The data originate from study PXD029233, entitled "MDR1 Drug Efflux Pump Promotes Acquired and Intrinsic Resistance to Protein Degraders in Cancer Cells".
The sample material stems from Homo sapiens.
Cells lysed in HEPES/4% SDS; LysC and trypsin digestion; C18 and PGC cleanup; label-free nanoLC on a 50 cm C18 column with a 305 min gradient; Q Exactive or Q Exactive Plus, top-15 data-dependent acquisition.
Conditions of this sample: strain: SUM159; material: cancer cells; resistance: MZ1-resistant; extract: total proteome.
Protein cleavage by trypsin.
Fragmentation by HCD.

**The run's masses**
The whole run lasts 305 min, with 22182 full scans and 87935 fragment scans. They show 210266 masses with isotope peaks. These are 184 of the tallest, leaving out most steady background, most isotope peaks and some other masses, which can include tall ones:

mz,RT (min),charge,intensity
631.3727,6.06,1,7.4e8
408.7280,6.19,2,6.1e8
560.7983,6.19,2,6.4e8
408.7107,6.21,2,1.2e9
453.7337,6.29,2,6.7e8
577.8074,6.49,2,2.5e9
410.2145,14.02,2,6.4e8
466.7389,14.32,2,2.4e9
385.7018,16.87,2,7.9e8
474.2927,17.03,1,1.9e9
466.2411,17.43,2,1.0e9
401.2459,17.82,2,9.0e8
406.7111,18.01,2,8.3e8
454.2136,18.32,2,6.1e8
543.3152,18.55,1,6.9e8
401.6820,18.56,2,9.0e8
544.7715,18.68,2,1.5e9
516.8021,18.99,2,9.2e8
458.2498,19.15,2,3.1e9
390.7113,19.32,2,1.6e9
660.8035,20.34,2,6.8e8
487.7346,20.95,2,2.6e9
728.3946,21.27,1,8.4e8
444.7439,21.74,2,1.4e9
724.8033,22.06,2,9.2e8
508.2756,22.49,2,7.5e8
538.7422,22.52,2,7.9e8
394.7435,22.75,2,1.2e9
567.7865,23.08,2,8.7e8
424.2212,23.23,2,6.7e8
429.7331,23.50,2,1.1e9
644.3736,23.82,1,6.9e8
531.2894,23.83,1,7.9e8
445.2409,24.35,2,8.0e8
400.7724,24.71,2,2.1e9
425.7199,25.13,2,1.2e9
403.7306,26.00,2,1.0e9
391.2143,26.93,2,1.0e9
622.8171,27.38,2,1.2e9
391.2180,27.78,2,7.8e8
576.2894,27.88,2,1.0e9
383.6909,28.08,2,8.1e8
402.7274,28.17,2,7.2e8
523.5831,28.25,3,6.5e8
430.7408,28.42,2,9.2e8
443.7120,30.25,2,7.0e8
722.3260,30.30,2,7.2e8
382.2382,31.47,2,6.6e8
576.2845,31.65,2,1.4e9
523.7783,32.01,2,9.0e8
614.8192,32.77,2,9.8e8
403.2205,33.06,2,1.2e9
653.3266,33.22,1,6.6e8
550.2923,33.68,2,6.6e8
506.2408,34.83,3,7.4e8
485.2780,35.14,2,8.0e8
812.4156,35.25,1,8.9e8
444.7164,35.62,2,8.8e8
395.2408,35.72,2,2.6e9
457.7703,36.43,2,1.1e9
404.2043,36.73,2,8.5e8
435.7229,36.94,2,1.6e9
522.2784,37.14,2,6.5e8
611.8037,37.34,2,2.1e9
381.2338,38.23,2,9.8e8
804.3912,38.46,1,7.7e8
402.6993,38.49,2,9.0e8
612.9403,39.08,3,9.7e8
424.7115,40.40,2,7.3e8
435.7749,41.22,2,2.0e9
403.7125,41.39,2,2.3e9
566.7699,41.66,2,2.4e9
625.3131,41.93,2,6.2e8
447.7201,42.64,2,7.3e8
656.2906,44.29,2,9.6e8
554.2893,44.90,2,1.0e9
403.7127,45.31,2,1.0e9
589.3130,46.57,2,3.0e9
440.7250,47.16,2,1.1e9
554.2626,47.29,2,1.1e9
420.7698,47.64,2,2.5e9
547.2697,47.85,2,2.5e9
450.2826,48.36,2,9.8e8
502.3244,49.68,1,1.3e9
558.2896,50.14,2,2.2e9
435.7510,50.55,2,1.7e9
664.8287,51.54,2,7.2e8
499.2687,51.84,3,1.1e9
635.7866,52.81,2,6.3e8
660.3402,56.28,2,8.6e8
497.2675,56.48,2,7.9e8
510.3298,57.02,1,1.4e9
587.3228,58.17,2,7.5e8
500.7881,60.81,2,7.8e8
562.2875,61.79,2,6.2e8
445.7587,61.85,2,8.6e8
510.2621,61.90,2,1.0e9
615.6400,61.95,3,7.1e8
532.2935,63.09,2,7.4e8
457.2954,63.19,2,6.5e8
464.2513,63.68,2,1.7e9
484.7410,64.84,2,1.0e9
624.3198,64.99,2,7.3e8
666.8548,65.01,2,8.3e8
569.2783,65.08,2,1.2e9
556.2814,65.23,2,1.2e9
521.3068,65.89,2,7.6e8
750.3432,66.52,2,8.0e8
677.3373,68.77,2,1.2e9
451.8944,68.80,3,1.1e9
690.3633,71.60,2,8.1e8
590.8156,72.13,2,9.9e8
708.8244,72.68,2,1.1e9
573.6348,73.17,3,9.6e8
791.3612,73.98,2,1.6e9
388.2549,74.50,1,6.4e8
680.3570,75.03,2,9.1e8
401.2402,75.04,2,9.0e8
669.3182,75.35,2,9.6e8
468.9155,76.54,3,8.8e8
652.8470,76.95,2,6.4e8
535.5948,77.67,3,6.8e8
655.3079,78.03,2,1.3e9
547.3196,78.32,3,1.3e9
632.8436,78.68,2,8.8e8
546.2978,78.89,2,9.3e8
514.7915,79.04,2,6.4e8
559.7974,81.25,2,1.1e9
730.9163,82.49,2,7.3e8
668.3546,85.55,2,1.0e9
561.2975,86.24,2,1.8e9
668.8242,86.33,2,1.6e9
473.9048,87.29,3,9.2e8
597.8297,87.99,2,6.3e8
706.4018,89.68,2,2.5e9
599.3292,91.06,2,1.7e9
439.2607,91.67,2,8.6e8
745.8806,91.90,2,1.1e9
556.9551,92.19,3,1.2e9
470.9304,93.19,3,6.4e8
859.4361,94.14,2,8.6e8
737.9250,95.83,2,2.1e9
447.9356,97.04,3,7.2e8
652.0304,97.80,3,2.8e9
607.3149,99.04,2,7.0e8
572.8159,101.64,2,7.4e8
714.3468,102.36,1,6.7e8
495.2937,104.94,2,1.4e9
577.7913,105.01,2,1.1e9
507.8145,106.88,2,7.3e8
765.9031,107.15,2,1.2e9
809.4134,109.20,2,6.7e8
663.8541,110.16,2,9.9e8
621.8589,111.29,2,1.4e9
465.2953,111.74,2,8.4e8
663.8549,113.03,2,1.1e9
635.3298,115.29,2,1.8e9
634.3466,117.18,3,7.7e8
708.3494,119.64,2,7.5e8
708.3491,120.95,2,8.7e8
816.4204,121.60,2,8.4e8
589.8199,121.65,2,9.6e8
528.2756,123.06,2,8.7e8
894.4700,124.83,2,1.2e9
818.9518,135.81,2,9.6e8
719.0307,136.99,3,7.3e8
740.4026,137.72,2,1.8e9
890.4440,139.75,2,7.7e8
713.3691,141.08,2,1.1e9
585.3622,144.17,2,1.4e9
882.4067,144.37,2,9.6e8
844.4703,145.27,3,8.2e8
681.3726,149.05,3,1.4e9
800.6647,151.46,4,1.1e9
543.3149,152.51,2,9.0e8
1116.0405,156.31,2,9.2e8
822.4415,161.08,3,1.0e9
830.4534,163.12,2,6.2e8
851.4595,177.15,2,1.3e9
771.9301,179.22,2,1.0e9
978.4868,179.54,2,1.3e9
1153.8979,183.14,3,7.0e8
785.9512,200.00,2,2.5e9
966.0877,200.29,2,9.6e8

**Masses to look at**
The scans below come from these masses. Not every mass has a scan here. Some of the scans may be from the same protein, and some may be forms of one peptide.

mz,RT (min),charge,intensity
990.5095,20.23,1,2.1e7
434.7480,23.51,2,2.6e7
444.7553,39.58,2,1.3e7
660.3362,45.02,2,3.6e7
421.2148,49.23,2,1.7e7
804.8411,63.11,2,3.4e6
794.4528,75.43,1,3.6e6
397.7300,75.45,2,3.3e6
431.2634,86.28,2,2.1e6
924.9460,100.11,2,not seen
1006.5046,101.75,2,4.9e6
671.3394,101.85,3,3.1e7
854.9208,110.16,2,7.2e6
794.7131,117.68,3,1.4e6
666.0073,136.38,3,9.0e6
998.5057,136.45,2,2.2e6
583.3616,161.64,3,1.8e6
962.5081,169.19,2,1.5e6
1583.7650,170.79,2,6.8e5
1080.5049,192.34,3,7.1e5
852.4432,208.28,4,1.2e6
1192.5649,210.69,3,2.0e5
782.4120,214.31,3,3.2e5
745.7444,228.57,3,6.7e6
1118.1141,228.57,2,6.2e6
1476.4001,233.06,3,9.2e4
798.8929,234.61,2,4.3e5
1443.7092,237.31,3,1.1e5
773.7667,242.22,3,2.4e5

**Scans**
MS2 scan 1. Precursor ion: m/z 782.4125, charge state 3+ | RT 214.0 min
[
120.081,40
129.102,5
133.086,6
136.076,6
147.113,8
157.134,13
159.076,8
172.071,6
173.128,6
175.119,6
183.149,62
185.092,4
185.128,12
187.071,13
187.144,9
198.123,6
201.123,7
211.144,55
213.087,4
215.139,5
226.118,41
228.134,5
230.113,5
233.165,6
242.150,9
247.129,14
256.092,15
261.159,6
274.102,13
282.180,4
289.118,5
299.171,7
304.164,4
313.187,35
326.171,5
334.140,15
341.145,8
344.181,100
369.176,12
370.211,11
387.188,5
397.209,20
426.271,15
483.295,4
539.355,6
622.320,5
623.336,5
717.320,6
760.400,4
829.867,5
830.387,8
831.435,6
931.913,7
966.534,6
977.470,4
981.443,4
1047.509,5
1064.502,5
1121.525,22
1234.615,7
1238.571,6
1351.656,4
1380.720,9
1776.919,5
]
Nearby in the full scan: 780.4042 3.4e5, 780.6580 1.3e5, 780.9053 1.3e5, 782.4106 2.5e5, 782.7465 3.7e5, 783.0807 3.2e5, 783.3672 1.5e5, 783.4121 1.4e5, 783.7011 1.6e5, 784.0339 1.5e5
Explained peaks:
- 247.13: y2
- 344.18: y3
- 185.13: b2
- 313.19: b3
- 426.27: b4
- 539.36: b5
- 1380.72: b12
- 1776.92: b16
- 326.17: y3-H2O
- 157.13: a2
- 282.18: int(PIA)
- 341.15: int(DPQ)
- 397.21: int(PIAD)
- 622.32: int(PIADPQ)
First choice: ALQLLDEVLHTM[+15.9949]PIADPQPLD
Posterior probability: 90%
From: Mothers against decapentaplegic homolog 4 (SMAD4, Q13485)

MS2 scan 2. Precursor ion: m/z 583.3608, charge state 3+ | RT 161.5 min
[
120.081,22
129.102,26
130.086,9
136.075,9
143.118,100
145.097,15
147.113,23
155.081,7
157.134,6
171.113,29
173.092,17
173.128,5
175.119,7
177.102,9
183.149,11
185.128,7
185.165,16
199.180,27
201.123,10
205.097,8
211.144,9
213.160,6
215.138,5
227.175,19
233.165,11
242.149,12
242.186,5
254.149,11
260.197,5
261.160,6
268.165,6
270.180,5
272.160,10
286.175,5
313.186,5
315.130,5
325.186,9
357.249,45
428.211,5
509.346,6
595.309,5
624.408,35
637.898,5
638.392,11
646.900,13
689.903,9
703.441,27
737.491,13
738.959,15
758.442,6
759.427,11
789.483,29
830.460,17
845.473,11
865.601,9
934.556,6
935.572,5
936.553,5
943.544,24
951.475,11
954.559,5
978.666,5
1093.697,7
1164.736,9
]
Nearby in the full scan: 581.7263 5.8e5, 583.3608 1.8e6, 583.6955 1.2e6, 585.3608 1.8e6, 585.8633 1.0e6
Explained peaks:
- 147.11: y1
- 260.20: y2
- 357.25: y3
- 624.41: y6
- 737.49: y7
- 978.67: y9
- 1093.70: y10
- 1164.74: y11
- 646.90: y12++
- 703.44: y13++
- 738.96: y14++
- 789.48: y15++
- 171.11: b2
- 272.16: b3
- 129.10: y1-H2O
- 130.09: y1-NH3
- 242.19: y2-H2O
- 637.90: y12-H2O++
- 638.39: y12-NH3++
- 254.15: b3-H2O
- 325.19: b4-H2O
- 143.12: a2
- 145.10: int(TA-CO)
- 155.08: int(PG)
- 157.13: int(AL-CO)
- 173.09: int(TA)
- 183.15: int(LP-CO)
- 185.13: int(AL)
- 211.14: int(LP)
- 215.14: int(IT)
- 242.15: int(LQ)
- 268.17: int(LPG)
- 286.18: int(ITA)
- 313.19: int(ALQ)
- 315.13: int(QAD)
- 428.21: int(LQAD)
First choice: GITALQADIKLPGIPIK
Posterior probability: 99%
From: Polyribonucleotide nucleotidyltransferase 1, mitochondrial (PNPT1, Q8TCS8)

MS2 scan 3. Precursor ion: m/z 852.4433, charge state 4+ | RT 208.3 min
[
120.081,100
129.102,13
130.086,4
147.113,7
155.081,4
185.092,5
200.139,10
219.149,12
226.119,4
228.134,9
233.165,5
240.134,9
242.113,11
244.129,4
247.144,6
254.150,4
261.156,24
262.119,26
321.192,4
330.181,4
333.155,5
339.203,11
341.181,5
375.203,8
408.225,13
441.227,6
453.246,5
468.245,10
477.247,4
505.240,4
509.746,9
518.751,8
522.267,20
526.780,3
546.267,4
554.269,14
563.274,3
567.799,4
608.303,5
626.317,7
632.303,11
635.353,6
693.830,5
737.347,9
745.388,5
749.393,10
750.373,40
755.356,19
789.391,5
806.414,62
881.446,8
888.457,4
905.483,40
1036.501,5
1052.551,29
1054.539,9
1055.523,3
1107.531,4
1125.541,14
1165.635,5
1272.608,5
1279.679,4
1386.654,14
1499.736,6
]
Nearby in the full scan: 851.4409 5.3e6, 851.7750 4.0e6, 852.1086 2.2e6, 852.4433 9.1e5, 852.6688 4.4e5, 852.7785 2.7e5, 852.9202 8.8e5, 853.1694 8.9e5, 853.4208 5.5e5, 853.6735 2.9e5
Explained peaks:
- 147.11: y1
- 468.25: y4
- 1125.54: y11
- 563.27: y11++
- 1272.61: y12
- 129.10: y1-H2O
- 130.09: y1-NH3
- 1036.50: y10-H2O
- 518.75: y10-H2O++
- 1107.53: y11-H2O
- 554.27: y11-H2O++
- 120.08: immonium F
First choice: LAPQVHNTTSRELNVSKIGSFAEPSSVSFSSK isolated at M+2
Posterior probability: 40%
Other contenders: LAPQVHN[+0.9840]TTSRELNVSKIGSFAEPSSVSFSSK isolated at M+1 (prob. 10%); LAPQVHNTTSRELN[+0.9840]VSKIGSFAEPSSVSFSSK isolated at M+1 (prob. 10%)
The 1 Da shift has two readings: isotope or deamidation.
From: Histone-lysine N-methyltransferase 2A (KMT2A, Q03164), if the peptide is right

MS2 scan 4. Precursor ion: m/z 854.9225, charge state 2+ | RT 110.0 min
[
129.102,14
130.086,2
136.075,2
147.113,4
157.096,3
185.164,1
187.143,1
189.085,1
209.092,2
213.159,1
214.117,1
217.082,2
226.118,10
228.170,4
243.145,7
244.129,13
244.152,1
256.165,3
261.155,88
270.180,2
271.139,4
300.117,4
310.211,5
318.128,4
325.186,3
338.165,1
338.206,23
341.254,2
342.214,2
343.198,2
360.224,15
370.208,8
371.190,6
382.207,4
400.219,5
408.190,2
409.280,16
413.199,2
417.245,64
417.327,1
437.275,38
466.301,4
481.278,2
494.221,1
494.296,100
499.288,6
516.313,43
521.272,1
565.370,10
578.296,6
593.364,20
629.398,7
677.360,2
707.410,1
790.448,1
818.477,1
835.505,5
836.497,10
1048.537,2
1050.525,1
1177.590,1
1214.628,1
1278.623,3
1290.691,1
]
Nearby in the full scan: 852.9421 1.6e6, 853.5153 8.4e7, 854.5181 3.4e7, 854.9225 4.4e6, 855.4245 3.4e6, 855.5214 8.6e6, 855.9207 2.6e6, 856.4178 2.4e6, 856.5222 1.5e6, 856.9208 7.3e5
Explained peaks:
- 147.11: y1
- 261.16: y2
- 408.19: y3
- 521.27: y4
- 578.30: y5
- 677.36: y6
- 790.45: y7
- 1048.54: y9
- 1278.62: y11
- 217.08: b2
- 318.13: b3
- 129.10: y1-H2O
- 130.09: y1-NH3
- 243.15: y2-H2O
- 244.13: y2-NH3
- 1214.63: y11-CH4SO
- 300.12: b3-H2O
- 413.20: b4-H2O
- 189.09: a2
- 270.18: int(LVG)
First choice: SETITEEELVGLM[+15.9949]NK
Posterior probability: 99%
From: Carbonyl reductase [NADPH] 1 (CBR1, P16152)

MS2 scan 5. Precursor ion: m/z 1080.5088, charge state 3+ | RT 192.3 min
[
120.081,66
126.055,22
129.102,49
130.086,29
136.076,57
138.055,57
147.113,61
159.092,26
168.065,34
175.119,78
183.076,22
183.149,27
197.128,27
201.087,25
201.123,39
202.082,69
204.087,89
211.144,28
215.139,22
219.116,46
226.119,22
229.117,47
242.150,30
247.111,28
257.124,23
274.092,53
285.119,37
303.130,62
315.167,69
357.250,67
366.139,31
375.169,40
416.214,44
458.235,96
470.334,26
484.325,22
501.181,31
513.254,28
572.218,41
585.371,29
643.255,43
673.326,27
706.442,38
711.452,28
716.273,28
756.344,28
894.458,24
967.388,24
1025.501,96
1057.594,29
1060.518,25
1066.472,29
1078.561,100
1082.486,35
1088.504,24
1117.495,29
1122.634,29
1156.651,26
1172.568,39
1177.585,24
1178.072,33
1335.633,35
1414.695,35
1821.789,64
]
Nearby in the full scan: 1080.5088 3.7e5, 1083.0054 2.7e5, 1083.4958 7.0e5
Explained peaks:
- 175.12: y1
- 458.24: y4
- 1025.50: y9
- 513.25: y9++
- 1172.57: y10
- 1335.63: y11
- 129.10: a2
- 315.17: int(QSV)
- 120.08: immonium F
- 136.08: immonium Y
First choice: VGDTNDNPPM[+15.9949]FGQSVVEVYFPENNIPGER isolated at M+2
Posterior probability: 55%
From: Protocadherin-7 (PCDH7, O60245), if the peptide is right

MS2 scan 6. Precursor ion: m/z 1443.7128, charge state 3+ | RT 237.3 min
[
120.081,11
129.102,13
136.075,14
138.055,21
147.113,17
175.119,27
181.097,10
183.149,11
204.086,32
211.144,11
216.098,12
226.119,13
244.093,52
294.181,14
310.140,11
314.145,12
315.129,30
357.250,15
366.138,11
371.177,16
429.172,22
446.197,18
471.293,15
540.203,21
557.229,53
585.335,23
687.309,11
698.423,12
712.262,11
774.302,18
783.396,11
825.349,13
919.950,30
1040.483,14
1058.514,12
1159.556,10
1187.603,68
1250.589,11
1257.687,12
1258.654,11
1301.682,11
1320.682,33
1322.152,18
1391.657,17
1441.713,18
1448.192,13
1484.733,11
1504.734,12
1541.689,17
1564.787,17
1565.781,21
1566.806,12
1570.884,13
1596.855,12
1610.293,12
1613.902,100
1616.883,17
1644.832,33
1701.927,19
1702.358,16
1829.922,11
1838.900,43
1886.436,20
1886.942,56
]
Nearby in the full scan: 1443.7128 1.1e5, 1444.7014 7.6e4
Explained peaks: nothing assigned
First choice: not identified

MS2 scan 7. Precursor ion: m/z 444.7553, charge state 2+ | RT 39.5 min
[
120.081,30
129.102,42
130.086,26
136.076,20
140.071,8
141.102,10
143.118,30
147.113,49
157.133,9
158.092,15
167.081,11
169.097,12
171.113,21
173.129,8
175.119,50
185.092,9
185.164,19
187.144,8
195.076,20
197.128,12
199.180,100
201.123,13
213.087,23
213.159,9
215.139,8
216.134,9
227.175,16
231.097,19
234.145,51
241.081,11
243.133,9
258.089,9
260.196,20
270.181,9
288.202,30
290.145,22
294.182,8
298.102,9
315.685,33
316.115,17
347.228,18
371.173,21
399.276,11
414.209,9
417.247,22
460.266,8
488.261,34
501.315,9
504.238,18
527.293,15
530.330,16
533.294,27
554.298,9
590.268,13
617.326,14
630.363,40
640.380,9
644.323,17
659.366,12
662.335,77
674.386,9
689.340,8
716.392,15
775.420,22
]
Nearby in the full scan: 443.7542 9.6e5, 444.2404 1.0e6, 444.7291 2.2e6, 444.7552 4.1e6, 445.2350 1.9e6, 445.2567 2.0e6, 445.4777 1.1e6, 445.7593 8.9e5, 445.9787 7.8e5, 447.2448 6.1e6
Explained peaks:
- 147.11: y1
- 234.15: y2
- 347.23: y3
- 533.29: y5
- 662.34: y6
- 775.42: y7
- 227.18: b2
- 129.10: y1-H2O
- 130.09: y1-NH3
- 216.13: y2-H2O
- 644.32: y6-H2O
- 199.18: a2
- 298.10: int(EAD-H2O)
- 316.12: int(EAD)
First choice: LIEADISK
Posterior probability: 99%
From: CDK5 regulatory subunit-associated protein 3 (CDK5RAP3, Q96JB5)

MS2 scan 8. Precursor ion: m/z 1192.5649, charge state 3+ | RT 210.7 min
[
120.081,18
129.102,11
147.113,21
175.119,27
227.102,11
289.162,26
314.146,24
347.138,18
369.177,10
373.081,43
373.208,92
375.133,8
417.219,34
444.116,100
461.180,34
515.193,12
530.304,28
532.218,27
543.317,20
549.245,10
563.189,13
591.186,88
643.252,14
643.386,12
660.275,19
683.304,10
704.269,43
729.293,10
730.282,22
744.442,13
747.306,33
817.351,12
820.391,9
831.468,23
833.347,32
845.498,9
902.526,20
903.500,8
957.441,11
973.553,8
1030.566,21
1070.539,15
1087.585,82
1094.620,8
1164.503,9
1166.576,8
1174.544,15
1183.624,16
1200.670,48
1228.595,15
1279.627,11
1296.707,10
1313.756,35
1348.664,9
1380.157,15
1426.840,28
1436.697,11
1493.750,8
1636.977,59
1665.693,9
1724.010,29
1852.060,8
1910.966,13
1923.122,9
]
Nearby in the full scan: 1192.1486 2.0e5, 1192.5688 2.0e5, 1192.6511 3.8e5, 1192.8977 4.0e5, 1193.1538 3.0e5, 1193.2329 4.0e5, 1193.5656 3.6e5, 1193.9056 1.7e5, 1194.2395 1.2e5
Explained peaks:
- 147.11: y1
- 373.21: y3
- 543.32: y5
- 1164.50: y10
- 1665.69: y14
- 833.35: y14++
- 1228.60: y21++
- 1380.16: y24++
- 1436.70: y25++
- 373.08: b4
- 444.12: b5
- 591.19: b6
- 704.27: b7
- 817.35: b8
- 1910.97: b18
- 129.10: y1-H2O
- 563.19: a6
- 120.08: immonium F
First choice: C[+39.9949]GDGAFLLTTTPRPVIVEPM[+15.9949]EQFDDEDGLPEK
Posterior probability: 35%
From: Paraspeckle component 1 (PSPC1, Q8WXF1), if the peptide is right

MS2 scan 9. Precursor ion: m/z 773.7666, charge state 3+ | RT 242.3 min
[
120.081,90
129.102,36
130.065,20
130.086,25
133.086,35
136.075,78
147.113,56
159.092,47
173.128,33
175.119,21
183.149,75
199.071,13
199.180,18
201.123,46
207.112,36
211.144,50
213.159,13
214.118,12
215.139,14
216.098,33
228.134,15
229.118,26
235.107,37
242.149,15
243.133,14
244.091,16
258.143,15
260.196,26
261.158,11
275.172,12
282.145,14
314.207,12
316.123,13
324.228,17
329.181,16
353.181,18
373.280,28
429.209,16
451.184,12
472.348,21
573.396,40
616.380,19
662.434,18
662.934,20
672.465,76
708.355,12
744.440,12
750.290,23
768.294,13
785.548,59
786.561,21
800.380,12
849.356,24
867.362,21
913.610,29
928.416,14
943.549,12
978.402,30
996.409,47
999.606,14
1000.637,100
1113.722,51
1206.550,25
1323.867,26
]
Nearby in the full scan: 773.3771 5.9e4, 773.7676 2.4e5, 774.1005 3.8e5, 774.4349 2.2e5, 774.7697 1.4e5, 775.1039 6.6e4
Explained peaks:
- 147.11: y1
- 260.20: y2
- 373.28: y3
- 472.35: y4
- 573.40: y5
- 672.47: y6
- 785.55: y7
- 913.61: y8
- 1000.64: y9
- 1113.72: y10
- 1323.87: y12
- 662.43: y12++
- 235.11: b2
- 451.18: b4
- 996.41: b9
- 1206.55: b11
- 129.10: y1-H2O
- 130.09: y1-NH3
- 750.29: b7-H2O
- 849.36: b8-H2O
- 978.40: b9-H2O
- 207.11: a2
- 173.13: int(TV-CO)
- 183.15: int(PI-CO)
- 201.12: int(TV)
- 211.14: int(PI)
- 213.16: int(LV)
- 216.10: int(SQ)
- 229.12: int(VE)
- 242.15: int(QL)
- 314.21: int(IIS)
- 324.23: int(PII)
- 329.18: int(ISQ)
- 136.08: immonium Y
- 662.93: y12++ isotope
First choice: YATDSETVEPIISQLVTVLLK
Posterior probability: 99%
From: Serine/threonine-protein kinase ATR (ATR, Q13535)

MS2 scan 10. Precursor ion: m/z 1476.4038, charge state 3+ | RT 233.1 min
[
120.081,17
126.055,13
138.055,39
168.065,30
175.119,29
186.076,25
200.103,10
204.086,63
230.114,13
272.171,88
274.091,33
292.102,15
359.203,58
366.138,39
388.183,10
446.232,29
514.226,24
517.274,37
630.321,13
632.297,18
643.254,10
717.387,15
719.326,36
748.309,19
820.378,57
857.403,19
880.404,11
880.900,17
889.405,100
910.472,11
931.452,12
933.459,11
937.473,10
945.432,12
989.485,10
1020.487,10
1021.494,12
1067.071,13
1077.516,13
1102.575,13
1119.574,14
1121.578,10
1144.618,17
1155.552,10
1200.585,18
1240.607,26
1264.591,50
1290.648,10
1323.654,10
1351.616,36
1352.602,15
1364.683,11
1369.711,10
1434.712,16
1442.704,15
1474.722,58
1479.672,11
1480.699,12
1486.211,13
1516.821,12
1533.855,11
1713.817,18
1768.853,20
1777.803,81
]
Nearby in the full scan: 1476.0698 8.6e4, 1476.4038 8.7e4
Explained peaks:
- 175.12: y1
- 989.49: y17++
- 1119.57: y19++
- 1768.85: b30-H2O++
- 120.08: immonium F
First choice: WAILNVMGKDFPVNEVFTQFLADNHHQVRM[+15.9949]LAAESINR
Posterior probability: 25%
Other contenders: AQTSGKEVWVIGEQGEDKVLTWSGQEEVVSHTSQVQLSN[+0.9840]R (prob. 10%)
The fragments do not clearly separate these candidates.

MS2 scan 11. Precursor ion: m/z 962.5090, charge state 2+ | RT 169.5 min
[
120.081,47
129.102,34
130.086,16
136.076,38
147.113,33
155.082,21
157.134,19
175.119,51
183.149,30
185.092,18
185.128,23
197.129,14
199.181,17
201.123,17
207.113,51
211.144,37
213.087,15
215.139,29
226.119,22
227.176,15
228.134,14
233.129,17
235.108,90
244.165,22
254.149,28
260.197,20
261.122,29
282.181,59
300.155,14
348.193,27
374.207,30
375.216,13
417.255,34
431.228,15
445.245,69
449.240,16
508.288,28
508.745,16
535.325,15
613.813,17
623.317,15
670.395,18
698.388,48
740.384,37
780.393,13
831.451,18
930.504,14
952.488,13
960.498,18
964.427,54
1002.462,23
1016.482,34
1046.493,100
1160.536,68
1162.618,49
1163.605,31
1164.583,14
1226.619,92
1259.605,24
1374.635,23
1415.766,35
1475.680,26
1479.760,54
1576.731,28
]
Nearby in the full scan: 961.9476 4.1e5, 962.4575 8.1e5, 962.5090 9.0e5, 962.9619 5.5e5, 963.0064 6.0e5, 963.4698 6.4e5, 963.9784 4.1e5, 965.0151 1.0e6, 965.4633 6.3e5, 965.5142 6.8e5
Explained peaks:
- 175.12: y1
- 1016.48: y9
- 508.75: y9++
- 1226.62: y11
- 613.81: y11++
- 1479.76: y14
- 740.38: y14++
- 261.12: b2
- 374.21: b3
- 445.25: b4
- 698.39: b7
- 952.49: y9-CH4SO
- 1162.62: y11-CH4SO
- 1415.77: y14-CH4SO
- 233.13: a2
- 670.40: a7
- 930.50: p-CH4SO++
- 226.12: int(APG)
- 254.15: int(PGV)
- 282.18: int(PLA)
- 535.33: int(PLAPGV)
- 136.08: immonium Y
First choice: YPLAPGVPLPSPQDLM[+15.9949]GR
Posterior probability: 90%
From: 1-phosphatidylinositol 4,5-bisphosphate phosphodiesterase beta-3 (PLCB3, Q01970)
Further peaks fit a co-eluting peptide: SFITTDVNPYYDSFVR, 2+, precursor 962.46. Ions: b2 235.11, b3 348.19, b4 449.24, y4 508.29, y5 623.32, y8 1046.49, y9 1160.54, y10 1259.61, y11 1374.64, y12 1475.68, y13 1576.73

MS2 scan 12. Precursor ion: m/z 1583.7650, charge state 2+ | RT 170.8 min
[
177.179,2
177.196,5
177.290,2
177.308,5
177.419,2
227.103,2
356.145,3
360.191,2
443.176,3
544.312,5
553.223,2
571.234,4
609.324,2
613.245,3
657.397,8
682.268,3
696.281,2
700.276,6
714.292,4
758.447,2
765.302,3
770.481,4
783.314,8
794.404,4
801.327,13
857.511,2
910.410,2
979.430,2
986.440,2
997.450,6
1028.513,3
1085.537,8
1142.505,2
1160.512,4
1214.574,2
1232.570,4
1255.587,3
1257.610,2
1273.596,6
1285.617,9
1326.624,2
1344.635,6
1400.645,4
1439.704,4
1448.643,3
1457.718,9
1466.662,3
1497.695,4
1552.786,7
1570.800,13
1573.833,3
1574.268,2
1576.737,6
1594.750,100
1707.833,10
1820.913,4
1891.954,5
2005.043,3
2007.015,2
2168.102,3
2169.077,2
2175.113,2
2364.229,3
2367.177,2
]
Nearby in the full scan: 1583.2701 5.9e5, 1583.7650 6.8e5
Explained peaks:
- 609.32: y5
- 794.40: y7
- 1028.51: y9
- 1085.54: y10
- 1214.57: y11
- 1285.62: y12
- 1400.65: y13
- 1497.70: y14
- 1594.75: y15
- 1707.83: y16
- 1820.91: y17
- 1891.95: y18
- 2005.04: y19
- 2168.10: y20
- 2364.23: y22
- 443.18: b4
- 571.23: b6
- 700.28: b7
- 801.33: b8
- 997.45: b10
- 1160.51: b11
- 1273.60: b12
- 1344.64: b13
- 1457.72: b14
- 1570.80: b15
- 1576.74: y15-H2O
- 553.22: b6-H2O
- 682.27: b7-H2O
- 783.31: b8-H2O
- 979.43: b10-H2O
- 1142.51: b11-H2O
- 1255.59: b12-H2O
- 1326.62: b13-H2O
- 1439.70: b14-H2O
- 1552.79: b15-H2O
- 1574.27: p-NH3++
- 227.10: int(PE)
- 356.15: int(PEE)
- 360.19: int(PVY)
- 544.31: int(PVYLA)
- 613.25: int(PEEGAE)
- 657.40: int(PVYLAL)
First choice: SPEEGAETPVYLALLPPDAEGPHGQFVSEK isolated at M+2
Posterior probability: 99%
From: Carbonyl reductase [NADPH] 1 (CBR1, P16152)

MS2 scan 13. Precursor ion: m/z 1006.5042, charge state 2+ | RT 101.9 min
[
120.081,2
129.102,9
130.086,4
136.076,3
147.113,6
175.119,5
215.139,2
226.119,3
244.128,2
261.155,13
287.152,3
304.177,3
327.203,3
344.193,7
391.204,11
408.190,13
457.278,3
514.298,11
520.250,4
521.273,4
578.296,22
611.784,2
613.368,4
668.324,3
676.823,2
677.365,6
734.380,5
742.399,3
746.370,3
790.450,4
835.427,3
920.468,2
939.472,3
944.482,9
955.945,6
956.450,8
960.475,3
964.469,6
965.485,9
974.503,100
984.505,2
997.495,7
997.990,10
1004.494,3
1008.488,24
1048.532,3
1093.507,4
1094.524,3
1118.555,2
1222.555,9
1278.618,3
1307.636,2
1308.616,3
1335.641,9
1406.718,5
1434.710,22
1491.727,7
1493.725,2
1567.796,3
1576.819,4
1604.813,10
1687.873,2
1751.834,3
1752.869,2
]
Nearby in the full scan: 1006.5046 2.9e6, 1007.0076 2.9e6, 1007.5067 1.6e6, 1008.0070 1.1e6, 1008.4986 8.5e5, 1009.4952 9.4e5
Against scan 4, this peptide measures about 303.16 Da heavier. Recurring here: that scan's y2, y3, y4, y5, y6, y7, y9 and y11. Shifted by that mass: that scan's b2 to 520.25 (b4 here).
Explained peaks:
- 147.11: y1
- 261.16: y2
- 408.19: y3
- 521.27: y4
- 578.30: y5
- 677.37: y6
- 790.45: y7
- 1048.53: y9
- 1278.62: y11
- 304.18: b2
- 391.20: b3
- 520.25: b4
- 734.38: b6
- 835.43: b7
- 964.47: b8
- 1093.51: b9
- 1222.56: b10
- 611.78: b10++
- 1335.64: b11
- 668.32: b11++
- 1434.71: b12
- 1491.73: b13
- 746.37: b13++
- 1604.81: b14
- 1751.83: b15
- 129.10: y1-H2O
- 130.09: y1-NH3
- 244.13: y2-NH3
- 344.19: y3-CH4SO
- 457.28: y4-CH4SO
- 514.30: y5-CH4SO
- 613.37: y6-CH4SO
- 287.15: b2-NH3
- 1307.64: a11
- 1406.72: a12
- 1576.82: a14
- 974.50: p-CH4SO++
- 997.50: p-H2O++
- 997.99: p-NH3++
- 215.14: int(TI)
- 120.08: immonium F
First choice: FRSETITEEELVGLM[+15.9949]NK
Posterior probability: 99%
From: Carbonyl reductase [NADPH] 1 (CBR1, P16152)

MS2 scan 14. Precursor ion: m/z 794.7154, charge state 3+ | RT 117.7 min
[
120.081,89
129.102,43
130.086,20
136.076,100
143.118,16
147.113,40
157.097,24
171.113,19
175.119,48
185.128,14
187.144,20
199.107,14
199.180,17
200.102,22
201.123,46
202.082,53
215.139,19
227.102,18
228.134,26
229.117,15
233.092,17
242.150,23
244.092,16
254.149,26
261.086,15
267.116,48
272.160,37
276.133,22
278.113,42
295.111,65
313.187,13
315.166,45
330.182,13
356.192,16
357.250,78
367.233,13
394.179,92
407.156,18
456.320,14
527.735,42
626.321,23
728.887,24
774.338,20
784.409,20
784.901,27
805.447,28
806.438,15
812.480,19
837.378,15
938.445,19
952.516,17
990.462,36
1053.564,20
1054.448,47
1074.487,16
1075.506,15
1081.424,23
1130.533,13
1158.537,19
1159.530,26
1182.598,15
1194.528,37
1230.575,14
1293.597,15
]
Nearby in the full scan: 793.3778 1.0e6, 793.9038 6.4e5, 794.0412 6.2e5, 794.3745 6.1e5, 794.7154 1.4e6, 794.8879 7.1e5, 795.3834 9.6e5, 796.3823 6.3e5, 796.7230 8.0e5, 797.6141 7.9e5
Explained peaks:
- 175.12: y1
- 1054.45: y9
- 527.74: y9++
- 938.45: b8
- 990.46: y9-CH4SO
- 120.08: immonium F
- 136.08: immonium Y
First choice: QWHSQSALFQIPEYSM[+15.9949]GQAR isolated at M+2
Posterior probability: 35%
From: Dynamin-binding protein (DNMBP, Q6XZF7), if the peptide is right

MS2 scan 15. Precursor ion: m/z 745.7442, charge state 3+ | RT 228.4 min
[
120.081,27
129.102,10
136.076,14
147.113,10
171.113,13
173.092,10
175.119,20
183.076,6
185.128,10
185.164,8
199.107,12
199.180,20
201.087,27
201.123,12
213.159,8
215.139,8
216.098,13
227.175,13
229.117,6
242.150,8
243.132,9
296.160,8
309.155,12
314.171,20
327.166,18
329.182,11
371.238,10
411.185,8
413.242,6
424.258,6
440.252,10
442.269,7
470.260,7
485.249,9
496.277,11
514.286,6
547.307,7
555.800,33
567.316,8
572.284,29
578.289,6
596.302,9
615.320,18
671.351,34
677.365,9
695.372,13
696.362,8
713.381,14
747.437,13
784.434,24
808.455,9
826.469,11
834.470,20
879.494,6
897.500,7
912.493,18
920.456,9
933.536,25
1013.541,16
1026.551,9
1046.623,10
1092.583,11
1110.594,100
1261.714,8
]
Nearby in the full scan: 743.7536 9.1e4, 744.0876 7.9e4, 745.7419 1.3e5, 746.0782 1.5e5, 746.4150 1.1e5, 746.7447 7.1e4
Explained peaks:
- 175.12: y1
- 485.25: y3
- 243.13: y3++
- 572.28: y4
- 671.35: y5
- 784.43: y6
- 912.49: y7
- 1013.54: y8
- 1110.59: y9
- 555.80: y9++
- 201.09: b2
- 314.17: b3
- 713.38: b7
- 826.47: b8
- 897.50: b9
- 1026.55: b10
- 1092.58: y9-H2O
- 183.08: b2-H2O
- 296.16: b3-H2O
- 596.30: b6-H2O
- 695.37: b7-H2O
- 696.36: b7-NH3
- 808.46: b8-H2O
- 879.49: b9-H2O
- 173.09: a2
- 171.11: int(PT-CO)
- 185.13: int(AL)
- 185.16: int(VL-CO)
- 199.11: int(PT)
- 201.12: int(TV)
- 213.16: int(VL)
- 229.12: int(EV)
- 242.15: int(QL)
- 309.16: int(PTQ-H2O)
- 327.17: int(PTQ)
- 329.18: int(QTV)
- 413.24: int(VLAE)
- 440.25: int(PTQL)
- 442.27: int(QTVL)
- 120.08: immonium F
- 136.08: immonium Y
First choice: EALAQTVLAEVPTQLVSYFR
Posterior probability: 90%
From: Copine-1 (CPNE1, Q99829)

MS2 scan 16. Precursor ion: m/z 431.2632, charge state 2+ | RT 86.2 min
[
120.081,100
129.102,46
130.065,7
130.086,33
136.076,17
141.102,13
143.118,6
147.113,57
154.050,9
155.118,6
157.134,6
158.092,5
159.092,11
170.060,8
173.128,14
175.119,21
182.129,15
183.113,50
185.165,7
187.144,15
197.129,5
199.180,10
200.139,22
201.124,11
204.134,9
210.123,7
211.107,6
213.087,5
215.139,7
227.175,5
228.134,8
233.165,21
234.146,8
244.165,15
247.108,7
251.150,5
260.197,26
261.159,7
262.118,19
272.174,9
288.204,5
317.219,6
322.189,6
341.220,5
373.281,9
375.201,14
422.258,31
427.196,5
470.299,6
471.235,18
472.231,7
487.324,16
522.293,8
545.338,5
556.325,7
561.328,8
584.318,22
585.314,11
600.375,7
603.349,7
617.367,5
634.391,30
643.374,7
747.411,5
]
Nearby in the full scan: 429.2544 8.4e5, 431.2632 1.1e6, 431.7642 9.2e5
Explained peaks:
- 147.11: y1
- 260.20: y2
- 373.28: y3
- 487.32: y4
- 244.17: y4++
- 634.39: y5
- 228.13: b2
- 375.20: b3
- 129.10: y1-H2O
- 130.09: y1-NH3
- 470.30: y4-NH3
- 617.37: y5-NH3
- 210.12: b2-H2O
- 211.11: b2-NH3
- 471.24: b4-H2O
- 584.32: b5-H2O
- 200.14: a2
- 422.26: p-H2O++
- 199.18: int(LL-CO)
- 227.18: int(LL)
- 262.12: int(FN)
- 341.22: int(NLL)
- 120.08: immonium F
First choice: QVFNLLK
Posterior probability: 99%
From: Diacylglycerol kinase alpha (DGKA, P23743)

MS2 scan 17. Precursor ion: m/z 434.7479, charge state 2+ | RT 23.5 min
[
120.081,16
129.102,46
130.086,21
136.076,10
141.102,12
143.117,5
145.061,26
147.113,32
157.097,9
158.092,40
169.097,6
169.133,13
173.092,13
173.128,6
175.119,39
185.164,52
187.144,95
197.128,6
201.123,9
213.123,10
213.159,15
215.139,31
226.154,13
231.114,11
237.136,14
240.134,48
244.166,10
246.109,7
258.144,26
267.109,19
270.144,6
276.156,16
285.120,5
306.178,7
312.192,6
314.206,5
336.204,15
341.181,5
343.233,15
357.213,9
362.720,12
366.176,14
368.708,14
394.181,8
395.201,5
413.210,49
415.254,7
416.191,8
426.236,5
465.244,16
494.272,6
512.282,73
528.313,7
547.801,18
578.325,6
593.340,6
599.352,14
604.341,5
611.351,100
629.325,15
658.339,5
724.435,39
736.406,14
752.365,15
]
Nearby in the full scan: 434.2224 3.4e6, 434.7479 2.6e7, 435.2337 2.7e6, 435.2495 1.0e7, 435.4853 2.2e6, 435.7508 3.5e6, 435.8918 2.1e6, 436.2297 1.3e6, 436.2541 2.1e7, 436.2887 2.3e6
Explained peaks:
- 147.11: y1
- 276.16: y2
- 413.21: y3
- 512.28: y4
- 611.35: y5
- 306.18: y5++
- 724.44: y6
- 362.72: y6++
- 145.06: b1
- 258.14: b2
- 357.21: b3
- 593.34: b5
- 129.10: y1-H2O
- 130.09: y1-NH3
- 395.20: y3-H2O
- 494.27: y4-H2O
- 240.13: b2-H2O
- 426.24: p-NH3++
- 336.20: int(VVH)
- 366.18: int(VHE)
- 465.24: int(VVHE)
First choice: [+43.0058]-TLVVHEK
Posterior probability: 90%
From: Superoxide dismutase [Cu-Zn] (SOD1, P00441)

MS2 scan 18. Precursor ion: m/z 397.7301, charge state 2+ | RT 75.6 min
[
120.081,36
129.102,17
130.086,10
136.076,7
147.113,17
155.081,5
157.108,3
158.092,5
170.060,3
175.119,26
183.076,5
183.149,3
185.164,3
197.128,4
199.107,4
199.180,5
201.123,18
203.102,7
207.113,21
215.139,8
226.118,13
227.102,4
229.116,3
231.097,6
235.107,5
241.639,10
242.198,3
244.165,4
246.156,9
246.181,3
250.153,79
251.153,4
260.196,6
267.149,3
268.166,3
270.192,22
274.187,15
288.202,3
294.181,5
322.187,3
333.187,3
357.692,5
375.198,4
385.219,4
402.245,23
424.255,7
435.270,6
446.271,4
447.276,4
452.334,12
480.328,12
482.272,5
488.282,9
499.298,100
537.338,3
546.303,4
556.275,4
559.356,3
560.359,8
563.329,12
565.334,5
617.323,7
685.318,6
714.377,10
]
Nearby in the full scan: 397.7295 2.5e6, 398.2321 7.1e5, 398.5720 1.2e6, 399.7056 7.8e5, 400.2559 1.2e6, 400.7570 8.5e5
Explained peaks:
- 175.12: y1
- 274.19: y2
- 402.25: y3
- 499.30: y4
- 250.15: y4++
- 183.08: b2
- 157.11: y1-H2O
- 158.09: y1-NH3
- 385.22: y3-NH3
- 482.27: y4-NH3
- 241.64: y4-NH3++
- 375.20: b4-H2O
- 155.08: a2
- 268.17: a3
- 226.12: int(PQ)
First choice: [-17.0265]-QALPQVR
Posterior probability: 99%
From: Copine-1 (CPNE1, Q99829)

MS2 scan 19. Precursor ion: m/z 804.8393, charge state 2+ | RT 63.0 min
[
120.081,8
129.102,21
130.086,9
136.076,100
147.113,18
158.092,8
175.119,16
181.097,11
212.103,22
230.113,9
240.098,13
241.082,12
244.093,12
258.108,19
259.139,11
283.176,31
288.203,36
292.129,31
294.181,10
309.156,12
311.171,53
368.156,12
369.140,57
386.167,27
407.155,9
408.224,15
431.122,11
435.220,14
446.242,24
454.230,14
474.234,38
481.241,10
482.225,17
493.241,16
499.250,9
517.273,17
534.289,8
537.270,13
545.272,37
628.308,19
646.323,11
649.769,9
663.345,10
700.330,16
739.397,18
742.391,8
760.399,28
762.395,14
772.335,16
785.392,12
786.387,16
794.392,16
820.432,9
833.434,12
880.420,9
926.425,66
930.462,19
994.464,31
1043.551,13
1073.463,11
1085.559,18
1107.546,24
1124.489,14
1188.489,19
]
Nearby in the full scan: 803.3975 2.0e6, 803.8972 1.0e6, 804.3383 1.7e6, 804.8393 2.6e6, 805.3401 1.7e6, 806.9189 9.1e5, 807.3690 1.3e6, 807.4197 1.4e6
Explained peaks:
- 147.11: y1
- 294.18: y2
- 408.22: y3
- 537.27: y4
- 700.33: y5
- 926.43: y7
- 1073.46: y8
- 1188.49: y9
- 292.13: b3
- 129.10: y1-H2O
- 130.09: y1-NH3
- 1124.49: y9-CH4SO
- 649.77: y10-H2O++
- 772.34: p-CH4SO++
- 407.16: int(YQD)
- 120.08: immonium F
- 136.08: immonium Y
First choice: AGYQDM[+15.9949]PEYENFK isolated at M+1
Posterior probability: 90%

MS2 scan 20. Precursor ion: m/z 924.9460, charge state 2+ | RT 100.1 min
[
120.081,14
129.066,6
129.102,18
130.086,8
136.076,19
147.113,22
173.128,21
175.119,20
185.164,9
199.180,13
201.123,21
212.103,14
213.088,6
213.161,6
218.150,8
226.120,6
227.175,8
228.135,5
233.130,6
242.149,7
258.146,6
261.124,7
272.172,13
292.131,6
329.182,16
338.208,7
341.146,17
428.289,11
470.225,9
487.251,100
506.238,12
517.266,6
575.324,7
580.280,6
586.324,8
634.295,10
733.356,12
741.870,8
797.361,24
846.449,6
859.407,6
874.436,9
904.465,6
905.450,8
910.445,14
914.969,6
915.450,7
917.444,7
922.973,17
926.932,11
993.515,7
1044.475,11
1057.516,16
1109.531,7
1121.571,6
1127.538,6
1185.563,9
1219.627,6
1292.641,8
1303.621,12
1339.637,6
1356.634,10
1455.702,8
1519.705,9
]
Explained peaks:
- 175.12: y1
- 272.17: y2
- 506.24: y4
- 634.30: y5
- 797.36: y6
- 910.45: y7
- 1057.52: y8
- 1185.56: y9
- 1356.63: y11
- 1519.71: y12
- 201.12: b2
- 329.18: b3
- 846.45: y7-CH4SO
- 993.52: y8-CH4SO
- 1121.57: y9-CH4SO
- 1292.64: y11-CH4SO
- 1455.70: y12-CH4SO
- 173.13: a2
- 120.08: immonium F
- 136.08: immonium Y
First choice: SLQYGNQFIYQSM[+15.9949]PR isolated at M+1
Posterior probability: 99%
From: Serine/threonine-protein kinase ATR (ATR, Q13535)

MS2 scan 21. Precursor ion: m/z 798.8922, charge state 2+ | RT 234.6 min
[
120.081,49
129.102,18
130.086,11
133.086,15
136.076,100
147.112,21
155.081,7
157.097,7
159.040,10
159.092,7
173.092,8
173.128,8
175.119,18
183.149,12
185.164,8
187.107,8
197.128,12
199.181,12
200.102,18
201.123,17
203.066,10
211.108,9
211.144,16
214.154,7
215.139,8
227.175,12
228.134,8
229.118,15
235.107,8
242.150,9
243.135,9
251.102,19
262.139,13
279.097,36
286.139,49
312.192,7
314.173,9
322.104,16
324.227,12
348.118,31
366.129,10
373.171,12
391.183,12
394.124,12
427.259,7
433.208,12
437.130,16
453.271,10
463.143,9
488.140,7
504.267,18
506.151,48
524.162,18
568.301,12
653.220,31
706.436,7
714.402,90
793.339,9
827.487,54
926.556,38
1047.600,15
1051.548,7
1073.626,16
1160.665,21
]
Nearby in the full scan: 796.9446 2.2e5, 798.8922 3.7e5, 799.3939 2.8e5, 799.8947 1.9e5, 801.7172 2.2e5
Explained peaks:
- 147.11: y1
- 262.14: y2
- 391.18: y3
- 504.27: y4
- 714.40: y6
- 827.49: y7
- 926.56: y8
- 1073.63: y9
- 1160.67: y10
- 159.04: b1
- 322.10: b2
- 437.13: b3
- 524.16: b4
- 129.10: y1-H2O
- 130.09: y1-NH3
- 373.17: y3-H2O
- 506.15: b4-H2O
- 653.22: b5-H2O
- 183.15: int(LP-CO)
- 199.18: int(LL-CO)
- 203.07: int(DS)
- 211.14: int(LP)
- 215.14: int(LE-CO)
- 227.18: int(LL)
- 235.11: int(SF)
- 243.14: int(LE)
- 251.10: int(YD-CO)
- 279.10: int(YD)
- 324.23: int(LPL)
- 348.12: int(YDS-H2O)
- 366.13: int(YDS)
- 453.27: int(PLLE)
- 568.30: int(PLLED)
- 120.08: immonium F
- 136.08: immonium Y
First choice: [+43.0058]-DYDSFVLPLLEDK
Posterior probability: 90%
From: Twinfilin-1 (TWF1, Q12792)

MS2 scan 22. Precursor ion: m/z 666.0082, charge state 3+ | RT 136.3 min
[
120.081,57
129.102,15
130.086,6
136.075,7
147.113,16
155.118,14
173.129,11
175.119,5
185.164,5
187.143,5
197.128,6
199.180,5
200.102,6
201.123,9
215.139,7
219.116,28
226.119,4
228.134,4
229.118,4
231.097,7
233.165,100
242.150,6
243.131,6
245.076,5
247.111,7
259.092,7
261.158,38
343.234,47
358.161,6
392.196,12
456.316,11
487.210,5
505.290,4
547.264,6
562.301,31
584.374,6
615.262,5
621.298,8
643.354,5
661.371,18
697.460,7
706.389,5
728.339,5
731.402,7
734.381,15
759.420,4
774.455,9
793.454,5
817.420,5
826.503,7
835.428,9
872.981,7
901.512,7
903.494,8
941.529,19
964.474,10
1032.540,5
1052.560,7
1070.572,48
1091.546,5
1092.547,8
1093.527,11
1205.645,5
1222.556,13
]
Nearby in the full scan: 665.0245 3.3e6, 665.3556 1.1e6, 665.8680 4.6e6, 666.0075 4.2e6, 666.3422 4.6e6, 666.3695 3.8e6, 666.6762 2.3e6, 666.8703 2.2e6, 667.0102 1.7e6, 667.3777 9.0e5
Against scan 13, the neutral mass is about 15.99 Da lighter. Recurring here: that scan's b6, b7, b8, b9, b10, y1 and y2. Moved by the same mass: that scan's y3 to 392.20, y5 to 562.30, y6 to 661.37, y7 to 774.46, y9 to 1032.54.
Explained peaks:
- 147.11: y1
- 261.16: y2
- 392.20: y3
- 562.30: y5
- 661.37: y6
- 774.46: y7
- 903.49: y8
- 1032.54: y9
- 621.30: b5
- 734.38: b6
- 835.43: b7
- 964.47: b8
- 1093.53: b9
- 547.26: b9++
- 1222.56: b10
- 129.10: y1-H2O
- 130.09: y1-NH3
- 817.42: b7-H2O
- 706.39: a6
- 120.08: immonium F
First choice: FRSETITEEELVGLMNK
Posterior probability: 99%
From: Carbonyl reductase [NADPH] 1 (CBR1, P16152)

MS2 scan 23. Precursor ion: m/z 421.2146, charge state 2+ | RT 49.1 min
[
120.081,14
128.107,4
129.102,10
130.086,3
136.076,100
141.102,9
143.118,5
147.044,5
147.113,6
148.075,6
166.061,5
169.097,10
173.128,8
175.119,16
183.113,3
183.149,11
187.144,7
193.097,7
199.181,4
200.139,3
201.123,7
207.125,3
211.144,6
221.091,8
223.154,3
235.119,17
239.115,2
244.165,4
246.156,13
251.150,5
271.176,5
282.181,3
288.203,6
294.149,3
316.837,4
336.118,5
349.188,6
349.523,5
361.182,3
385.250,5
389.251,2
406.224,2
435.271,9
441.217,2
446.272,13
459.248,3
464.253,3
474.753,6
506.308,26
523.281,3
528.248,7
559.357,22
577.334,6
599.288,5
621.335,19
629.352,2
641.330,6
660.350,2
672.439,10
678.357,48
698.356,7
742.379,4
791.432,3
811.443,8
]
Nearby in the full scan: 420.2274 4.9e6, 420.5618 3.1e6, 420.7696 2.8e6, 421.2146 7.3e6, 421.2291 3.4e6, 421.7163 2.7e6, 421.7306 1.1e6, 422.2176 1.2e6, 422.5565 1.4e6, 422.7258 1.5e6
Explained peaks:
- 175.12: y1
- 288.20: y2
- 435.27: y3
- 506.31: y4
- 621.34: y5
- 678.36: y6
- 221.09: b2
- 336.12: b3
- 271.18: y2-NH3
- 660.35: y6-H2O
- 193.10: a2
- 120.08: immonium F
- 136.08: immonium Y
First choice: YGDAFIR
Posterior probability: 99%
From: U6 snRNA-associated Sm-like protein LSm6 (LSM6, P62312)
Further peaks fit a co-eluting peptide: VTISFM[+15.9949]K, 2+, precursor 421.23. Ions: y1 147.11, b2 201.12, y2 294.15, y3 441.22, y4 528.25, y5 641.33, y6 742.38

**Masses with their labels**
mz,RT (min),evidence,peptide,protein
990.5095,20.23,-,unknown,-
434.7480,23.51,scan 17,[+43.0058]-TLVVHEK,SOD1
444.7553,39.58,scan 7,LIEADISK,CDK5RAP3
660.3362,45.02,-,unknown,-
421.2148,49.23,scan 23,YGDAFIR,LSM6
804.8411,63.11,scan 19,AGYQDM[+15.9949]PEYENFK isolated at M+1,-
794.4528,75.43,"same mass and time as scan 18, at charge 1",[-17.0265]-QALPQVR,CPNE1
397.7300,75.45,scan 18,[-17.0265]-QALPQVR,CPNE1
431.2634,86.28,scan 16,QVFNLLK,DGKA
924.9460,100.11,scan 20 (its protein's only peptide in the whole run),SLQYGNQFIYQSM[+15.9949]PR isolated at M+1,ATR (rests on one peptide)
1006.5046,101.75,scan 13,FRSETITEEELVGLM[+15.9949]NK,CBR1
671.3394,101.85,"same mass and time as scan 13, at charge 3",FRSETITEEELVGLM[+15.9949]NK,CBR1
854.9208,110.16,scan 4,SETITEEELVGLM[+15.9949]NK,CBR1
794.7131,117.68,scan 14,QWHSQSALFQIPEYSM[+15.9949]GQAR isolated at M+2 (only a guess),"DNMBP, if the peptide is right"
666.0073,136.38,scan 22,FRSETITEEELVGLMNK,CBR1
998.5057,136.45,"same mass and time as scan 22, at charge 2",FRSETITEEELVGLMNK,CBR1
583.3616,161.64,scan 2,GITALQADIKLPGIPIK,PNPT1
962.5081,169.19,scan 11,YPLAPGVPLPSPQDLM[+15.9949]GR,PLCB3
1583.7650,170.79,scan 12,SPEEGAETPVYLALLPPDAEGPHGQFVSEK isolated at M+2,CBR1
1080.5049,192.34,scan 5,VGDTNDNPPM[+15.9949]FGQSVVEVYFPENNIPGER isolated at M+2 (uncertain),"PCDH7, if the peptide is right"
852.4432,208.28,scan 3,LAPQVHNTTSRELNVSKIGSFAEPSSVSFSSK isolated at M+2 (only a guess),"KMT2A, if the peptide is right"
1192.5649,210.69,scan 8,C[+39.9949]GDGAFLLTTTPRPVIVEPM[+15.9949]EQFDDEDGLPEK (only a guess),"PSPC1, if the peptide is right"
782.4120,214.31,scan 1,ALQLLDEVLHTM[+15.9949]PIADPQPLD,SMAD4
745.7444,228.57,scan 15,EALAQTVLAEVPTQLVSYFR,CPNE1
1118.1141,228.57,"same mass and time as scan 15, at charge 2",EALAQTVLAEVPTQLVSYFR,CPNE1
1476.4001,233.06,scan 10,WAILNVMGKDFPVNEVFTQFLADNHHQVRM[+15.9949]LAAESINR (only a guess),-
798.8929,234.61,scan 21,[+43.0058]-DYDSFVLPLLEDK,TWF1
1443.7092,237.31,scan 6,unknown,-
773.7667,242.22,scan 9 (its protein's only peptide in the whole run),YATDSETVEPIISQLVTVLLK,ATR (rests on one peptide)

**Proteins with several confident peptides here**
- Scans 4, 12, 13 and 22: 3 peptides of Carbonyl reductase [NADPH] 1 (CBR1, P16152). These scans cover residues 158-174 and 243-272 of its 277 residues.
- Scans 9 and 20: 2 peptides of Serine/threonine-protein kinase ATR (ATR, Q13535). These scans cover residues 1321-1341 and 2075-2089 of its 2644 residues.
- Scans 15 and 18: 2 peptides of Copine-1 (CPNE1, Q99829). These scans cover residues 378-384 and 495-514 of its 537 residues.